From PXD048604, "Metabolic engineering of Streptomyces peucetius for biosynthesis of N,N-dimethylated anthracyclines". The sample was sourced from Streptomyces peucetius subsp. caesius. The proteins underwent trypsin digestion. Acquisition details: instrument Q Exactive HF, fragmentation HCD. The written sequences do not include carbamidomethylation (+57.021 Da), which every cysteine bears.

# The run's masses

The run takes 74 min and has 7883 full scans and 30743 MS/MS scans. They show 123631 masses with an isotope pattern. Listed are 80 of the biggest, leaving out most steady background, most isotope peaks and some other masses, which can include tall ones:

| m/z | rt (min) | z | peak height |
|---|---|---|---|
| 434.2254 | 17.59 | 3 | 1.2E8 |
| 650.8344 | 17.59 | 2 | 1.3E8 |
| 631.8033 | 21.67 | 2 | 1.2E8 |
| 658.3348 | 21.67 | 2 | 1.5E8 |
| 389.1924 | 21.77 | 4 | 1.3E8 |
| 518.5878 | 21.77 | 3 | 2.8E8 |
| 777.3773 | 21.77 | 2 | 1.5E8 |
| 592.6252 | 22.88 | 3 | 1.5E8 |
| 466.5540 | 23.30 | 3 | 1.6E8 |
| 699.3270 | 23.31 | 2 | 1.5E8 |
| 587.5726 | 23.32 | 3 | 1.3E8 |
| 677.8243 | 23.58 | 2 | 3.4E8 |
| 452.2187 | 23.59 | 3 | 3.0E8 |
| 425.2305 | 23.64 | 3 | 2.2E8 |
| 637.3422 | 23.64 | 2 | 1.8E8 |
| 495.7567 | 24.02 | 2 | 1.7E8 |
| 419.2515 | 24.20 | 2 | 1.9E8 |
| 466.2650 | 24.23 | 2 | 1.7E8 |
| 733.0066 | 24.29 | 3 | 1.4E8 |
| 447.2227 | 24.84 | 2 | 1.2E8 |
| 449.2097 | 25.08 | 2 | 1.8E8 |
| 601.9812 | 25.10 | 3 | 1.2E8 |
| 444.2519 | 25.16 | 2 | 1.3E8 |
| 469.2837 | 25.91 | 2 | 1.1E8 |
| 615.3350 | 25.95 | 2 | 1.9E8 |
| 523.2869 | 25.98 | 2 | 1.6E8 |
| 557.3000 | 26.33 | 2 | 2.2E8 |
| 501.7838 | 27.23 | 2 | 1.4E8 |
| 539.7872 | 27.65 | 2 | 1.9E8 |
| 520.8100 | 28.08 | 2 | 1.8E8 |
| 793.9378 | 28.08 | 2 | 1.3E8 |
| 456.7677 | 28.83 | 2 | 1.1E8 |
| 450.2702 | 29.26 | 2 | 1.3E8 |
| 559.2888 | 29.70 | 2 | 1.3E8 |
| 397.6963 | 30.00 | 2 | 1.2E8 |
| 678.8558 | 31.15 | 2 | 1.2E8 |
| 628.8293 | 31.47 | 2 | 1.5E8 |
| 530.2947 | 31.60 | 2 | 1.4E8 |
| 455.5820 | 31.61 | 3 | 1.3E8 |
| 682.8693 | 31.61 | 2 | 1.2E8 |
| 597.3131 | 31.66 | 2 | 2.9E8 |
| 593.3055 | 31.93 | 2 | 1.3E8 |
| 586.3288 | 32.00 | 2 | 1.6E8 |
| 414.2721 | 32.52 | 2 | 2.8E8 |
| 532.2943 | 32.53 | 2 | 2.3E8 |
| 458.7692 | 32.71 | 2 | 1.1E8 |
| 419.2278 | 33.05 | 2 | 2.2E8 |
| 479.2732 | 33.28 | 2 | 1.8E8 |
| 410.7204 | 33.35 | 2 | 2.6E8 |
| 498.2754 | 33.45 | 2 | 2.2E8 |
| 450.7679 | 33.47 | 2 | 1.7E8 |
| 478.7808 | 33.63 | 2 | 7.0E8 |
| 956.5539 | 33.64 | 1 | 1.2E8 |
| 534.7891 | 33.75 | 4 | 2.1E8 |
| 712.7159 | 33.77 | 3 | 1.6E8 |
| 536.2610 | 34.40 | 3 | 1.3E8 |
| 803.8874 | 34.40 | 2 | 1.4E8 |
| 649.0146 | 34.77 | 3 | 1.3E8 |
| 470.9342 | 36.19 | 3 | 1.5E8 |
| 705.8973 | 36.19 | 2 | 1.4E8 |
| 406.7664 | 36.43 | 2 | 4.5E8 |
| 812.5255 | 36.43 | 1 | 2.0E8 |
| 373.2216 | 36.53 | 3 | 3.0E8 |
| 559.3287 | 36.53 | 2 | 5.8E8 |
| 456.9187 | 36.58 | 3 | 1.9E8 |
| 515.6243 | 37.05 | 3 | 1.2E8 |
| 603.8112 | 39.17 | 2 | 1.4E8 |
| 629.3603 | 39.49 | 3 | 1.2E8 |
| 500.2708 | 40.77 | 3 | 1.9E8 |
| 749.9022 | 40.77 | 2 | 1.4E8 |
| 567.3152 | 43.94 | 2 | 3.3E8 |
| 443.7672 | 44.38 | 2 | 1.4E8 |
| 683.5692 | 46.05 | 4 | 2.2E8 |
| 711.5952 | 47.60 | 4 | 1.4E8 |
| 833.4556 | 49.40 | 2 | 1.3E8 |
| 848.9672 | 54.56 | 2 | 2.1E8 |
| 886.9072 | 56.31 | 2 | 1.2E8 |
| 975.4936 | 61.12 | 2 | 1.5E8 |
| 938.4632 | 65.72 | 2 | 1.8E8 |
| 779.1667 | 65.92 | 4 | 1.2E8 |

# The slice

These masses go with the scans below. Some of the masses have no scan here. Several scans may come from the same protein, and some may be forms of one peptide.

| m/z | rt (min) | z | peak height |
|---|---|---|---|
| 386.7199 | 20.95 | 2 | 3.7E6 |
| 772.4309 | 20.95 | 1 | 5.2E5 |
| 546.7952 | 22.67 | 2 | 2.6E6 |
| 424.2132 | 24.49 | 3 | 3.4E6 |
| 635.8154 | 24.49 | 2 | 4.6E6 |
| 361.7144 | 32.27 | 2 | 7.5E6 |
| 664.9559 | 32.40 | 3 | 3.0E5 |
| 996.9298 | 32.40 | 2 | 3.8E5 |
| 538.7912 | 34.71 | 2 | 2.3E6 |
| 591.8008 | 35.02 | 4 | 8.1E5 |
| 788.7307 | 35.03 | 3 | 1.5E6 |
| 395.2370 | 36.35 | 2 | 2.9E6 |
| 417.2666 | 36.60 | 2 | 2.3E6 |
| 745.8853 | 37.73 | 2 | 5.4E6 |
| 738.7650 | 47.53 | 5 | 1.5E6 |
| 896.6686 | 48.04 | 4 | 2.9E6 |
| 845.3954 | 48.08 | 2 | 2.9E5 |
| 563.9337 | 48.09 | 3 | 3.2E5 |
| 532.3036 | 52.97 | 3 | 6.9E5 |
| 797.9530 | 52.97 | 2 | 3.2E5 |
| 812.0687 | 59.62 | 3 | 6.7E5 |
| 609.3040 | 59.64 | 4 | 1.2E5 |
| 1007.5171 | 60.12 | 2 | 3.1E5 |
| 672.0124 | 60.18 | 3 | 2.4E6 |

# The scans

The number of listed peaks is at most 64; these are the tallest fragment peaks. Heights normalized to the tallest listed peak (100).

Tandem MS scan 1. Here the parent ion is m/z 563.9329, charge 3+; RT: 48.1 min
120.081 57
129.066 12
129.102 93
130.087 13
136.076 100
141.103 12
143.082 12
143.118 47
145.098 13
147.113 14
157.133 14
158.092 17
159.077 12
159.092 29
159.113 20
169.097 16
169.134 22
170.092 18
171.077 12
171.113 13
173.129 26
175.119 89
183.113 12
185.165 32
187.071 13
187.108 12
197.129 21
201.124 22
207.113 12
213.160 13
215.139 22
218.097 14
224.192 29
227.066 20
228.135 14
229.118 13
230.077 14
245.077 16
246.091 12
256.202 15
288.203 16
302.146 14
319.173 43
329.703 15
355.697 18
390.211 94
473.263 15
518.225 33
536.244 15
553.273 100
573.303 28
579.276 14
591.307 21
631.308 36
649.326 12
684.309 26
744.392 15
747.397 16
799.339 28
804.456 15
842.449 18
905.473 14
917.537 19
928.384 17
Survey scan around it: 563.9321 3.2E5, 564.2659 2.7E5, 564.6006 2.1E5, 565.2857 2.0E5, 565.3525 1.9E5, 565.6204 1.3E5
First choice: EYKDLIEDMYAGSR, probability 0.99
Ion assignments:
  136.076 immonium Y
  158.092 y1-NH3
  175.119 y1
  302.146 y3-NH3
  319.173 y3
  390.211 y4
  518.225 b4-H2O
  553.273 y5
  631.308 b5-H2O
  649.326 b5
  684.309 y6
  744.392 b6-H2O
  799.339 y7
  928.384 y8

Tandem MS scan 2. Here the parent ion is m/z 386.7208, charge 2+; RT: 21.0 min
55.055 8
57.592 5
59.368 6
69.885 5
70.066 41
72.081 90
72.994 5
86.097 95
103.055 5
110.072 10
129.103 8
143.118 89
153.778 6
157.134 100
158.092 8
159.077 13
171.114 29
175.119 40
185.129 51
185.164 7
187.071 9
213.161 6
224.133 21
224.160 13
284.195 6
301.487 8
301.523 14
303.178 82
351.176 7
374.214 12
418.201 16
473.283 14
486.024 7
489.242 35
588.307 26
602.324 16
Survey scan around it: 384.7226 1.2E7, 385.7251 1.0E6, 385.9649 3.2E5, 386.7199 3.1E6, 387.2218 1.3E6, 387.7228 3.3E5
First choice: ALVADGAR, probability 0.85
Ion assignments:
  72.081 immonium V
  86.097 immonium L/I
  143.118 int. VA-CO
  157.134 a2
  158.092 y1-NH3
  159.077 int. AD-CO
  171.114 int. VA
  175.119 y1
  185.129 b2
  185.164 int. LV-CO
  187.071 int. AD
  213.161 int. LV
  284.195 b3
  303.178 y3
  418.201 y4
  489.242 y5
  588.307 y6

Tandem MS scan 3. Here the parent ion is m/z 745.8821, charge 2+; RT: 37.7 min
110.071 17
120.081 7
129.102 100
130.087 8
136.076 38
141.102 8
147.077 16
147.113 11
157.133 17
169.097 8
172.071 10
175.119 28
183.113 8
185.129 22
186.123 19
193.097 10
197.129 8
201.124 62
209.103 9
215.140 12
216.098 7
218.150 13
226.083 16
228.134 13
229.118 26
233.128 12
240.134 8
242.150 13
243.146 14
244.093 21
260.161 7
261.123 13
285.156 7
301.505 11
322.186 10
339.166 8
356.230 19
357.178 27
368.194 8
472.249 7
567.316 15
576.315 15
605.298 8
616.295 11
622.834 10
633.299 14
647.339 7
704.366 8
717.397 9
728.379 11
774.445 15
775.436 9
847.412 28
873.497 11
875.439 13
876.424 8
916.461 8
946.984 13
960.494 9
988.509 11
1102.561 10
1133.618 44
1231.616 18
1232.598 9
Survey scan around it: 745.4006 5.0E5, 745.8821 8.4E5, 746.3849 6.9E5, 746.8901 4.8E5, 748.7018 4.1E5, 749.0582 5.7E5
First choice: GGKIGYQGNINELAG, probability 0.99
Ion assignments:
  136.076 immonium Y
  147.077 y2
  242.150 y3-H2O
  243.146 b3
  260.161 y3
  356.230 b4
  576.315 b6
  875.439 b9
  1102.561 b11
  1231.616 b12

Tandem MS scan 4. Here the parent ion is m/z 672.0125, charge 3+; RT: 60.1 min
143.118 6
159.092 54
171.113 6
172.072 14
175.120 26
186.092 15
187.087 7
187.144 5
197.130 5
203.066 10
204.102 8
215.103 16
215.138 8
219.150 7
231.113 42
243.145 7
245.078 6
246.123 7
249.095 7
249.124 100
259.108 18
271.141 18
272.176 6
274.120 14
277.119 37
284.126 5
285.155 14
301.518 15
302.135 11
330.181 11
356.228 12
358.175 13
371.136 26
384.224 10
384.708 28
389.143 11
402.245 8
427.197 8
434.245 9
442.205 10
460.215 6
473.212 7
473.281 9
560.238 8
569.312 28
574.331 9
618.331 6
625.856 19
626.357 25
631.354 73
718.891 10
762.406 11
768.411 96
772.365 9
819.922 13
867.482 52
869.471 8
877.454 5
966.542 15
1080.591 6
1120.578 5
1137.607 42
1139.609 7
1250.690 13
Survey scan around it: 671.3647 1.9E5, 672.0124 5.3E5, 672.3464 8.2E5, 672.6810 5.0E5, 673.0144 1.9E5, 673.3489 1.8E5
First choice: EFVDSWLGNVVHGTAGAVR, probability 0.99
Ion assignments:
  143.118 int. LG-CO
  159.092 immonium W
  171.113 int. LG
  172.072 int. GN
  175.120 y1
  203.066 int. DS
  215.103 int. VD
  246.123 int. SW-CO
  249.124 a2
  259.108 b2-H2O
  271.141 int. GNV
  274.120 int. SW
  277.119 b2
  284.126 int. VDS-H2O
  285.155 int. LGN
  302.135 int. VDS
  358.175 b3-H2O
  371.136 int. DSW-H2O
  384.224 int. LGNV
  384.708 y8 2+
  389.143 int. DSW
  402.245 y4
  434.245 y9 2+
  473.212 b4-H2O
  473.281 y5
  560.238 b5-H2O
  569.312 y12 2+
  574.331 y6
  625.856 y13 2+
  626.357 y13 2+ 13C
  631.354 y7
  718.891 y14 2+
  762.406 y15 2+
  768.411 y8
  819.922 y16 2+
  867.482 y9
  869.471 y17 2+
  966.542 y10
  1080.591 y11
  1120.578 y12-NH3
  1137.607 y12
  1250.690 y13

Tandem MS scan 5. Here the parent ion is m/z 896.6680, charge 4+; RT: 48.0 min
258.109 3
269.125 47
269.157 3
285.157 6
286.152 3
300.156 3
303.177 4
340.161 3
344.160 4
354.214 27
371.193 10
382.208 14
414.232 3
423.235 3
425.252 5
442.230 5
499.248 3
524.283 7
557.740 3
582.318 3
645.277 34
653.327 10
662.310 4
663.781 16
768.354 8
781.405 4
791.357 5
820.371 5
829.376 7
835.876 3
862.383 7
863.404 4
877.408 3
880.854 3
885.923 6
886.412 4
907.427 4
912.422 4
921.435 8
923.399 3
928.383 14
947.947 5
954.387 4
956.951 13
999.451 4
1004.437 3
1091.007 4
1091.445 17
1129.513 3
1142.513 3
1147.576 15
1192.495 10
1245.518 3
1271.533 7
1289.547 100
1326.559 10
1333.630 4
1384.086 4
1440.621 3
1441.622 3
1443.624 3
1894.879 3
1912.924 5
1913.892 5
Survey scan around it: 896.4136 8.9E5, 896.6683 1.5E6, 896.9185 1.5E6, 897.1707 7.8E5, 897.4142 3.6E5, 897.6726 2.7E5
First choice: none found

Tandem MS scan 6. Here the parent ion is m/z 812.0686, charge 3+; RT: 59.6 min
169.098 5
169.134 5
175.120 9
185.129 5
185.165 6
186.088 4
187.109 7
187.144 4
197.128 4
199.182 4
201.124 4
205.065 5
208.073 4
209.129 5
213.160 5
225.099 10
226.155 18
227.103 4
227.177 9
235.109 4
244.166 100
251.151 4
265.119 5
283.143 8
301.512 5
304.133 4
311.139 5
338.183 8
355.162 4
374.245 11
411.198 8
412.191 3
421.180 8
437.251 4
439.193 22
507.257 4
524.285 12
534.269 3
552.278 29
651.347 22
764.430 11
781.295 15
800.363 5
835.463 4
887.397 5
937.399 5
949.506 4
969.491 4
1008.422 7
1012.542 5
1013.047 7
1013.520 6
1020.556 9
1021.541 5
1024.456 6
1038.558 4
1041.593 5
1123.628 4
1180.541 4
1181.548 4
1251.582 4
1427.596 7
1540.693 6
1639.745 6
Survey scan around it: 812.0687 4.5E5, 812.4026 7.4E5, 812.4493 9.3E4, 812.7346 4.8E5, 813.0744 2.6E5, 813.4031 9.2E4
First choice: DVSHLVIANAYAGVHSFYMDPK, probability 0.99
Ion assignments:
  185.129 int. IA
  185.165 int. LV-CO
  186.088 int. AN
  187.109 a2
  213.160 int. LV
  225.099 int. SH
  226.155 y2-H2O
  235.109 int. AY
  244.166 y2
  251.151 int. HL
  283.143 int. FY-CO
  311.139 int. FY
  338.183 int. SHL
  411.198 a4
  421.180 b4-H2O
  437.251 int. VSHL
  439.193 b4
  524.285 a5
  534.269 b5-H2O
  552.278 b5
  651.347 b6
  764.430 b7
  800.363 y6
  835.463 b8
  887.397 y7
  949.506 b9
  1020.556 b10
  1024.456 y8
  1180.541 y10
  1181.548 y10 13C
  1251.582 y11

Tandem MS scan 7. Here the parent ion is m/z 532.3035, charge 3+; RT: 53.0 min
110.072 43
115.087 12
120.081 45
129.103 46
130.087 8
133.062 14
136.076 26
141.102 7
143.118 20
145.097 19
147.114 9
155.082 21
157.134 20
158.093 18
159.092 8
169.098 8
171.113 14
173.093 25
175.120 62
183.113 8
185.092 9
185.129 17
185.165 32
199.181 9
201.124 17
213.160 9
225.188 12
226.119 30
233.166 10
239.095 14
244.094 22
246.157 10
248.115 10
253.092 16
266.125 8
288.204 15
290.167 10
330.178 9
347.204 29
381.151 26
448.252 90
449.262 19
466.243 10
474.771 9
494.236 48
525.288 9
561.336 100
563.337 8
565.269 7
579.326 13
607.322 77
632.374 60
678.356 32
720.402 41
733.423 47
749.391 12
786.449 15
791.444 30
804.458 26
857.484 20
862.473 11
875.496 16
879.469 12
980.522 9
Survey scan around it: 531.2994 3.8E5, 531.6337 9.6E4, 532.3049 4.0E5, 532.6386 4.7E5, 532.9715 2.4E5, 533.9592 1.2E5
First choice: GAHDLIIAATALTTAR, probability 0.99
Ion assignments:
  110.072 immonium H
  145.097 int. AT-CO
  155.082 int. AT-H2O
  157.134 int. IA-CO
  158.093 y1-NH3
  173.093 int. AT
  175.120 y1
  185.129 int. IA
  246.157 y2
  248.115 b3-H2O
  253.092 int. HD
  266.125 b3
  330.178 y3-NH3
  347.204 y3
  381.151 b4
  448.252 y4
  466.243 a5
  494.236 b5
  561.336 y5
  579.326 a6
  607.322 b6
  632.374 y6
  720.402 b7
  733.423 y7
  786.449 y8-H2O
  791.444 b8
  804.458 y8
  857.484 y9-H2O
  862.473 b9
  875.496 y9

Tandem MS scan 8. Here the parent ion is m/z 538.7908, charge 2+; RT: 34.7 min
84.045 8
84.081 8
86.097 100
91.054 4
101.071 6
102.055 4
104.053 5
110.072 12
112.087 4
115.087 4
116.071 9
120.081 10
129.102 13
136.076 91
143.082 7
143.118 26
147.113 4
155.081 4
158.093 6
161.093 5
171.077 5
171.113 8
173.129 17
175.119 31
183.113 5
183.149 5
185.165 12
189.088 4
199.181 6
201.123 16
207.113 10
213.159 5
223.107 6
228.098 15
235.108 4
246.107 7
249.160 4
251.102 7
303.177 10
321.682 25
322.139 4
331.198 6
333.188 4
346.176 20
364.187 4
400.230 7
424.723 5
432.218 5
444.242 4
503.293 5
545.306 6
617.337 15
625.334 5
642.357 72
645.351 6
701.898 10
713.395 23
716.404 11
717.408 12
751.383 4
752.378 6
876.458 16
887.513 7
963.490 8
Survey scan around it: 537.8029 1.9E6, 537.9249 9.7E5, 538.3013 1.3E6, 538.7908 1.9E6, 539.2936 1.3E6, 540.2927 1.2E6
First choice: LSYAPLQER, probability 0.99
From: Type VII secretion protein EccE (eccE, A0ABY6ICL6)
Ion assignments:
  84.045 immonium E-H2O
  86.097 immonium L/I
  101.071 immonium Q
  102.055 immonium E
  112.087 immonium R-NH3
  136.076 immonium Y
  158.093 y1-NH3
  173.129 a2
  175.119 y1
  183.113 b2-H2O
  201.123 b2
  207.113 int. YA-CO
  223.107 int. SY-CO
  235.108 int. YA
  251.102 int. SY
  321.682 y5 2+
  322.139 int. SYA
  346.176 b3-H2O
  364.187 b3
  432.218 y3
  545.306 y4
  625.334 y5-NH3
  642.357 y5
  713.395 y6
  876.458 y7
  963.490 y8

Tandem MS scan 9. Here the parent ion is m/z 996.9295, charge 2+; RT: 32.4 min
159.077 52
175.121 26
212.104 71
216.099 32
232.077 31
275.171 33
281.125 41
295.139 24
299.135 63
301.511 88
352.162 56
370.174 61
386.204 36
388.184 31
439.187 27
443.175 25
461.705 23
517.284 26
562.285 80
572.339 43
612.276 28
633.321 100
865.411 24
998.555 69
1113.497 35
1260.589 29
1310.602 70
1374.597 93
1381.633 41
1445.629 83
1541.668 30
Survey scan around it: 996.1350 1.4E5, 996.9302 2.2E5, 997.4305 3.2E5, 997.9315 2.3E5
First choice: SAGTACAGGFTM(ox)TMAGTEQK, probability 0.95
Ion assignments:
  159.077 b2
  216.099 b3
  232.077 int. AC
  275.171 y2
  299.135 b4-H2O
  370.174 b5-H2O
  386.204 y3-H2O
  388.184 b5
  562.285 y5
  633.321 y6
  865.411 y8
  1113.497 y10
  1310.602 y13-CH4SO
  1374.597 y13
  1445.629 y14
  1541.668 y15-CH4SO

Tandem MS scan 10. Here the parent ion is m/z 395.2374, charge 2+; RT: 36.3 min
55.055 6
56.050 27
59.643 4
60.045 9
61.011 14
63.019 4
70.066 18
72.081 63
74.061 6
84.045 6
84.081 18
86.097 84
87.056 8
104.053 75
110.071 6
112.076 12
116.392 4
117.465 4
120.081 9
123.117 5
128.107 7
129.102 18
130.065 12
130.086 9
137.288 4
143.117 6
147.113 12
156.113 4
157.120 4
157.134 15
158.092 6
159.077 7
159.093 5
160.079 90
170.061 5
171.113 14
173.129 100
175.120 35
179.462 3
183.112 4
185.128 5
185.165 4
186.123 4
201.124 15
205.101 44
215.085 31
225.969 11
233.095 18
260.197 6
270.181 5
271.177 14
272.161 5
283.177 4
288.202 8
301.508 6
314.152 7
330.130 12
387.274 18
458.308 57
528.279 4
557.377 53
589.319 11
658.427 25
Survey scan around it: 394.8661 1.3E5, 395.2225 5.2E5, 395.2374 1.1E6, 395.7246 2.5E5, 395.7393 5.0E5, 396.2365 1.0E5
First choice: MTVAVLR, probability 0.99
From: PPA1309 family protein (OGH68_24335, A0ABY6IBA4)
Ion assignments:
  72.081 immonium V
  74.061 immonium T
  86.097 immonium L/I
  104.053 immonium M
  143.117 int. VA-CO
  158.092 y1-NH3
  171.113 int. VA
  173.129 int. TV-CO
  175.120 y1
  183.112 int. TV-H2O
  201.124 int. TV
  205.101 a2
  215.085 b2-H2O
  233.095 b2
  270.181 int. VAV
  271.177 y2-NH3
  272.161 int. TVA
  288.202 y2
  314.152 b3-H2O
  387.274 y3
  458.308 y4
  557.377 y5
  658.427 y6

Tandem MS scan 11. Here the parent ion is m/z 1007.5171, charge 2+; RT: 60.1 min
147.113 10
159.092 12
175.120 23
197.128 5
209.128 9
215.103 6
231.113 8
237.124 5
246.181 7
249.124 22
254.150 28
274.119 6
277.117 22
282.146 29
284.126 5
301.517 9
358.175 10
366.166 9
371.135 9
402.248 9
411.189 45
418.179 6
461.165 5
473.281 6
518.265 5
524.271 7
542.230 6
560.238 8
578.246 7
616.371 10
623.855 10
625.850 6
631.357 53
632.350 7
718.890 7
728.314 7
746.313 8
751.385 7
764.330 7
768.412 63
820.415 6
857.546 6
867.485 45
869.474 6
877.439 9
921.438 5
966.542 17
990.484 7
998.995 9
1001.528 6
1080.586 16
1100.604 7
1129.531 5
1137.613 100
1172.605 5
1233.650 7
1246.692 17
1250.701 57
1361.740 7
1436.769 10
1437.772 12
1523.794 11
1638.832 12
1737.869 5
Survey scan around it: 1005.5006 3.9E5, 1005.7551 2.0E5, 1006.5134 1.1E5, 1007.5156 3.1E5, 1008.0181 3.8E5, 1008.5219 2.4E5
The same neutral mass as scan 4, in a different charge state and at about the same time. Shared peaks include that scan's y8, y9, y10, y11, y12, y13, y13 2+ and y14 2+.
First choice: EFVDSWLGNVVHGTAGAVR, probability 0.99
Ion assignments:
  159.092 immonium W
  175.120 y1
  215.103 int. VD
  249.124 a2
  274.119 int. SW
  277.117 b2
  358.175 b3-H2O
  402.248 y4
  473.281 y5
  560.238 b5-H2O
  578.246 b5
  625.850 y13 2+
  631.357 y7
  718.890 y14 2+
  746.313 b6-H2O
  751.385 y8-NH3
  764.330 b6
  768.412 y8
  867.485 y9
  966.542 y10
  998.995 parent-NH3 2+
  1080.586 y11
  1129.531 b10-H2O
  1137.613 y12
  1233.650 y13-NH3
  1250.701 y13
  1436.769 y14
  1437.772 y14 13C
  1523.794 y15
  1638.832 y16
  1737.869 y17

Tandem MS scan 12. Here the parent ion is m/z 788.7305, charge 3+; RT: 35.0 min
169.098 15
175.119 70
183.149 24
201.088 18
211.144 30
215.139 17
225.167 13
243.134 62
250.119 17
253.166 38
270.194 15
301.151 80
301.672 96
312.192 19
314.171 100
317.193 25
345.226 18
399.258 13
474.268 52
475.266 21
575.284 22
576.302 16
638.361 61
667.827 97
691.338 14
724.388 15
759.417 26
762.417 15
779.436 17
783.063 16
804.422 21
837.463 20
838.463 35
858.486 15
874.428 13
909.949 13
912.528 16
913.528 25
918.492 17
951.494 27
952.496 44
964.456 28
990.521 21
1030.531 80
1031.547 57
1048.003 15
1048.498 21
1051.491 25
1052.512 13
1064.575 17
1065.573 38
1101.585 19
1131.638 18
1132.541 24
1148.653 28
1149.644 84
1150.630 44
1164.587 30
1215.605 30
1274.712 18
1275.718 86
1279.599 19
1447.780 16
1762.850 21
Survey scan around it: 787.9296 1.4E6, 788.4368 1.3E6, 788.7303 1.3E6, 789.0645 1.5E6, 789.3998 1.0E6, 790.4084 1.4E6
First choice: IREFAAAVGDANPAYTDREAAR, probability 0.99
Ion assignments:
  175.119 y1
  253.166 b2-NH3
  270.194 b2
  301.672 y5 2+
  317.193 y3
  575.284 y10 2+
  667.827 y12 2+
  759.417 b7
  783.063 parent-NH3 3+
  858.486 b8
  874.428 y17 2+
  909.949 y18 2+
  964.456 y8-NH3
  1030.531 b10
  1048.003 y20 2+
  1048.498 y20 2+ 13C
  1051.491 b20-NH3 2+
  1052.512 y9
  1101.585 b11
  1132.541 y10-NH3
  1215.605 b12
  1762.850 b17
Probable co-eluting peptide: KGDPILFSKDEGIR [z=2] - b3 301.151, y3 345.226, y4 474.268, y7 804.422, y8 951.494, y9 1064.575, y11 1274.712

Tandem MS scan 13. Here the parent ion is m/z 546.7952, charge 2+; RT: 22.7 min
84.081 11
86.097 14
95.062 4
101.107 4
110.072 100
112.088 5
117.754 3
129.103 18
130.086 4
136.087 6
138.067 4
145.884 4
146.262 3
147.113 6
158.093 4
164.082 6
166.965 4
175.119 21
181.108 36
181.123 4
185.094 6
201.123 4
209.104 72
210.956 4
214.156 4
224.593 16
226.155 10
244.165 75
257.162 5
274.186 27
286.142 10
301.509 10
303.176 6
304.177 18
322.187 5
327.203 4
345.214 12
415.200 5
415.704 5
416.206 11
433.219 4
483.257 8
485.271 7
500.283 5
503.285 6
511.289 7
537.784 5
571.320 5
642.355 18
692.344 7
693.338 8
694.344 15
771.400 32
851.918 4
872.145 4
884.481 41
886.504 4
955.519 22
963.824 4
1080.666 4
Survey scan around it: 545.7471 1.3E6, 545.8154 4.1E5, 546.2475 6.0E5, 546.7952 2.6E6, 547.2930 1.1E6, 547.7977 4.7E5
First choice: HAIEAAPEVR, probability 0.99
Ion assignments:
  86.097 immonium L/I
  110.072 immonium H
  112.088 immonium R-NH3
  158.093 y1-NH3
  175.119 y1
  181.108 a2
  209.104 b2
  257.162 y2-NH3
  274.186 y2
  304.177 b3-H2O
  322.187 b3
  433.219 b4-H2O
  483.257 y4-NH3
  500.283 y4
  537.784 parent-H2O 2+
  571.320 y5
  642.355 y6
  771.400 y7
  884.481 y8
  955.519 y9

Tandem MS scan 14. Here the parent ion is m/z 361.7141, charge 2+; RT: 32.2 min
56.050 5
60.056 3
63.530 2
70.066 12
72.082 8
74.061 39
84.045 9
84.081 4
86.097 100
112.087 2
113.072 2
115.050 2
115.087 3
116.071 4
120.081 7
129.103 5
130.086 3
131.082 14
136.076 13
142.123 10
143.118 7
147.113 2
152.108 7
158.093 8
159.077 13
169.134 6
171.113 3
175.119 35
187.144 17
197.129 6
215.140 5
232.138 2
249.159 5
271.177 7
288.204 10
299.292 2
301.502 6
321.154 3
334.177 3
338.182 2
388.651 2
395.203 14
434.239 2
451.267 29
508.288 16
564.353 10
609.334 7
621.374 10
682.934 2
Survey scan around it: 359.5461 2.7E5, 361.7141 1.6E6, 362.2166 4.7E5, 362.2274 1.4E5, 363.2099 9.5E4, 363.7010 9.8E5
First choice: none found

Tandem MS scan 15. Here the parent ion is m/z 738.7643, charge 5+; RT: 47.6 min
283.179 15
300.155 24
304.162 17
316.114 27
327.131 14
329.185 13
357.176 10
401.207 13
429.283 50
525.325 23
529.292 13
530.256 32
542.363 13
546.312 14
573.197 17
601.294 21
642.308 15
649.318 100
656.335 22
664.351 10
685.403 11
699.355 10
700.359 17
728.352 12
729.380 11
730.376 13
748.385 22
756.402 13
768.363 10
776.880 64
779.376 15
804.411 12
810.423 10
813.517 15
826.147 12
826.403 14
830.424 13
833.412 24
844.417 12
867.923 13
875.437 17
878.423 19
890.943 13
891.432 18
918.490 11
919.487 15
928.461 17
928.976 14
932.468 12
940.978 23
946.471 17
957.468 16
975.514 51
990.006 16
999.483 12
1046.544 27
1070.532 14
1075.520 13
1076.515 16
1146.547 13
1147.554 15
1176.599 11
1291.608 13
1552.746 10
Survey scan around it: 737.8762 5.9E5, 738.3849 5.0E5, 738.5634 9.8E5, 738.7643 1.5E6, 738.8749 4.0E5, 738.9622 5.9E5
First choice: none found

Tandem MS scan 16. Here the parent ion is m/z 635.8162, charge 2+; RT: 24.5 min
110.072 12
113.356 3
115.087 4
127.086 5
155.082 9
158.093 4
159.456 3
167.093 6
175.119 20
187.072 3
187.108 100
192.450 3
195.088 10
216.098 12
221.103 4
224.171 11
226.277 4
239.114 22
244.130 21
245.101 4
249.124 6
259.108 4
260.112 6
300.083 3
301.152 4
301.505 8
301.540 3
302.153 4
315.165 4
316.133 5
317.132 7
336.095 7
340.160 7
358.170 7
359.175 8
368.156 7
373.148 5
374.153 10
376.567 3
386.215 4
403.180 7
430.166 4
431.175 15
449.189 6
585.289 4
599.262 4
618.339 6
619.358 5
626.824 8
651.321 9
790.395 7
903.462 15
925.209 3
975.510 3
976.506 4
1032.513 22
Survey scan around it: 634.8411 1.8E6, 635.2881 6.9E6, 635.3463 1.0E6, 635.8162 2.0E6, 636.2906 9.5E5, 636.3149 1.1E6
First choice: THELCEQVVR, probability 0.90
Ion assignments:
  110.072 immonium H
  158.093 y1-NH3
  175.119 y1
  221.103 b2-H2O
  239.114 b2
  340.160 a3
  368.156 b3
  585.289 y9 2+
  903.462 y7
  1032.513 y8

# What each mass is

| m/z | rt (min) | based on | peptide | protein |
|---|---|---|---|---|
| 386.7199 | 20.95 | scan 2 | ALVADGAR | - |
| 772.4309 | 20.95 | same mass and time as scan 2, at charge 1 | ALVADGAR | - |
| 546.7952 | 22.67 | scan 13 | HAIEAAPEVR | - |
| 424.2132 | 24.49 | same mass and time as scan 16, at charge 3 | THELCEQVVR | - |
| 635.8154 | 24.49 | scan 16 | THELCEQVVR | - |
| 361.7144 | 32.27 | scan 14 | unassigned | - |
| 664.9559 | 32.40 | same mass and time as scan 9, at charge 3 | SAGTACAGGFTM(ox)TMAGTEQK | - |
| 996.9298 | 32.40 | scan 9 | SAGTACAGGFTM(ox)TMAGTEQK | - |
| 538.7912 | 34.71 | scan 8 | LSYAPLQER | eccE |
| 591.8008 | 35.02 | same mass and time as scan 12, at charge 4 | IREFAAAVGDANPAYTDREAAR | - |
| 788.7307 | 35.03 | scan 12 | IREFAAAVGDANPAYTDREAAR | - |
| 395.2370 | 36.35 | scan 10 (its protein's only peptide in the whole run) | MTVAVLR | PPA1309 family protein (A0ABY6IBA4) (rests on one peptide) |
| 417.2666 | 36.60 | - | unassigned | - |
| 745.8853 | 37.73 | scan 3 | GGKIGYQGNINELAG | - |
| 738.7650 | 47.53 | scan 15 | unassigned | - |
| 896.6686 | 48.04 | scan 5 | unassigned | - |
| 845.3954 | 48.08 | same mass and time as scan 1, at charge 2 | EYKDLIEDMYAGSR | - |
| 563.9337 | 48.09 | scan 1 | EYKDLIEDMYAGSR | - |
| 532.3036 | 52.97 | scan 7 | GAHDLIIAATALTTAR | - |
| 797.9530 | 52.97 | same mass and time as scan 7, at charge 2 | GAHDLIIAATALTTAR | - |
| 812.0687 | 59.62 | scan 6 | DVSHLVIANAYAGVHSFYMDPK | - |
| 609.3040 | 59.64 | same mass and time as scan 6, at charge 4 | DVSHLVIANAYAGVHSFYMDPK | - |
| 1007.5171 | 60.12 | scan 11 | EFVDSWLGNVVHGTAGAVR | - |
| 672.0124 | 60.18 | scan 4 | EFVDSWLGNVVHGTAGAVR | - |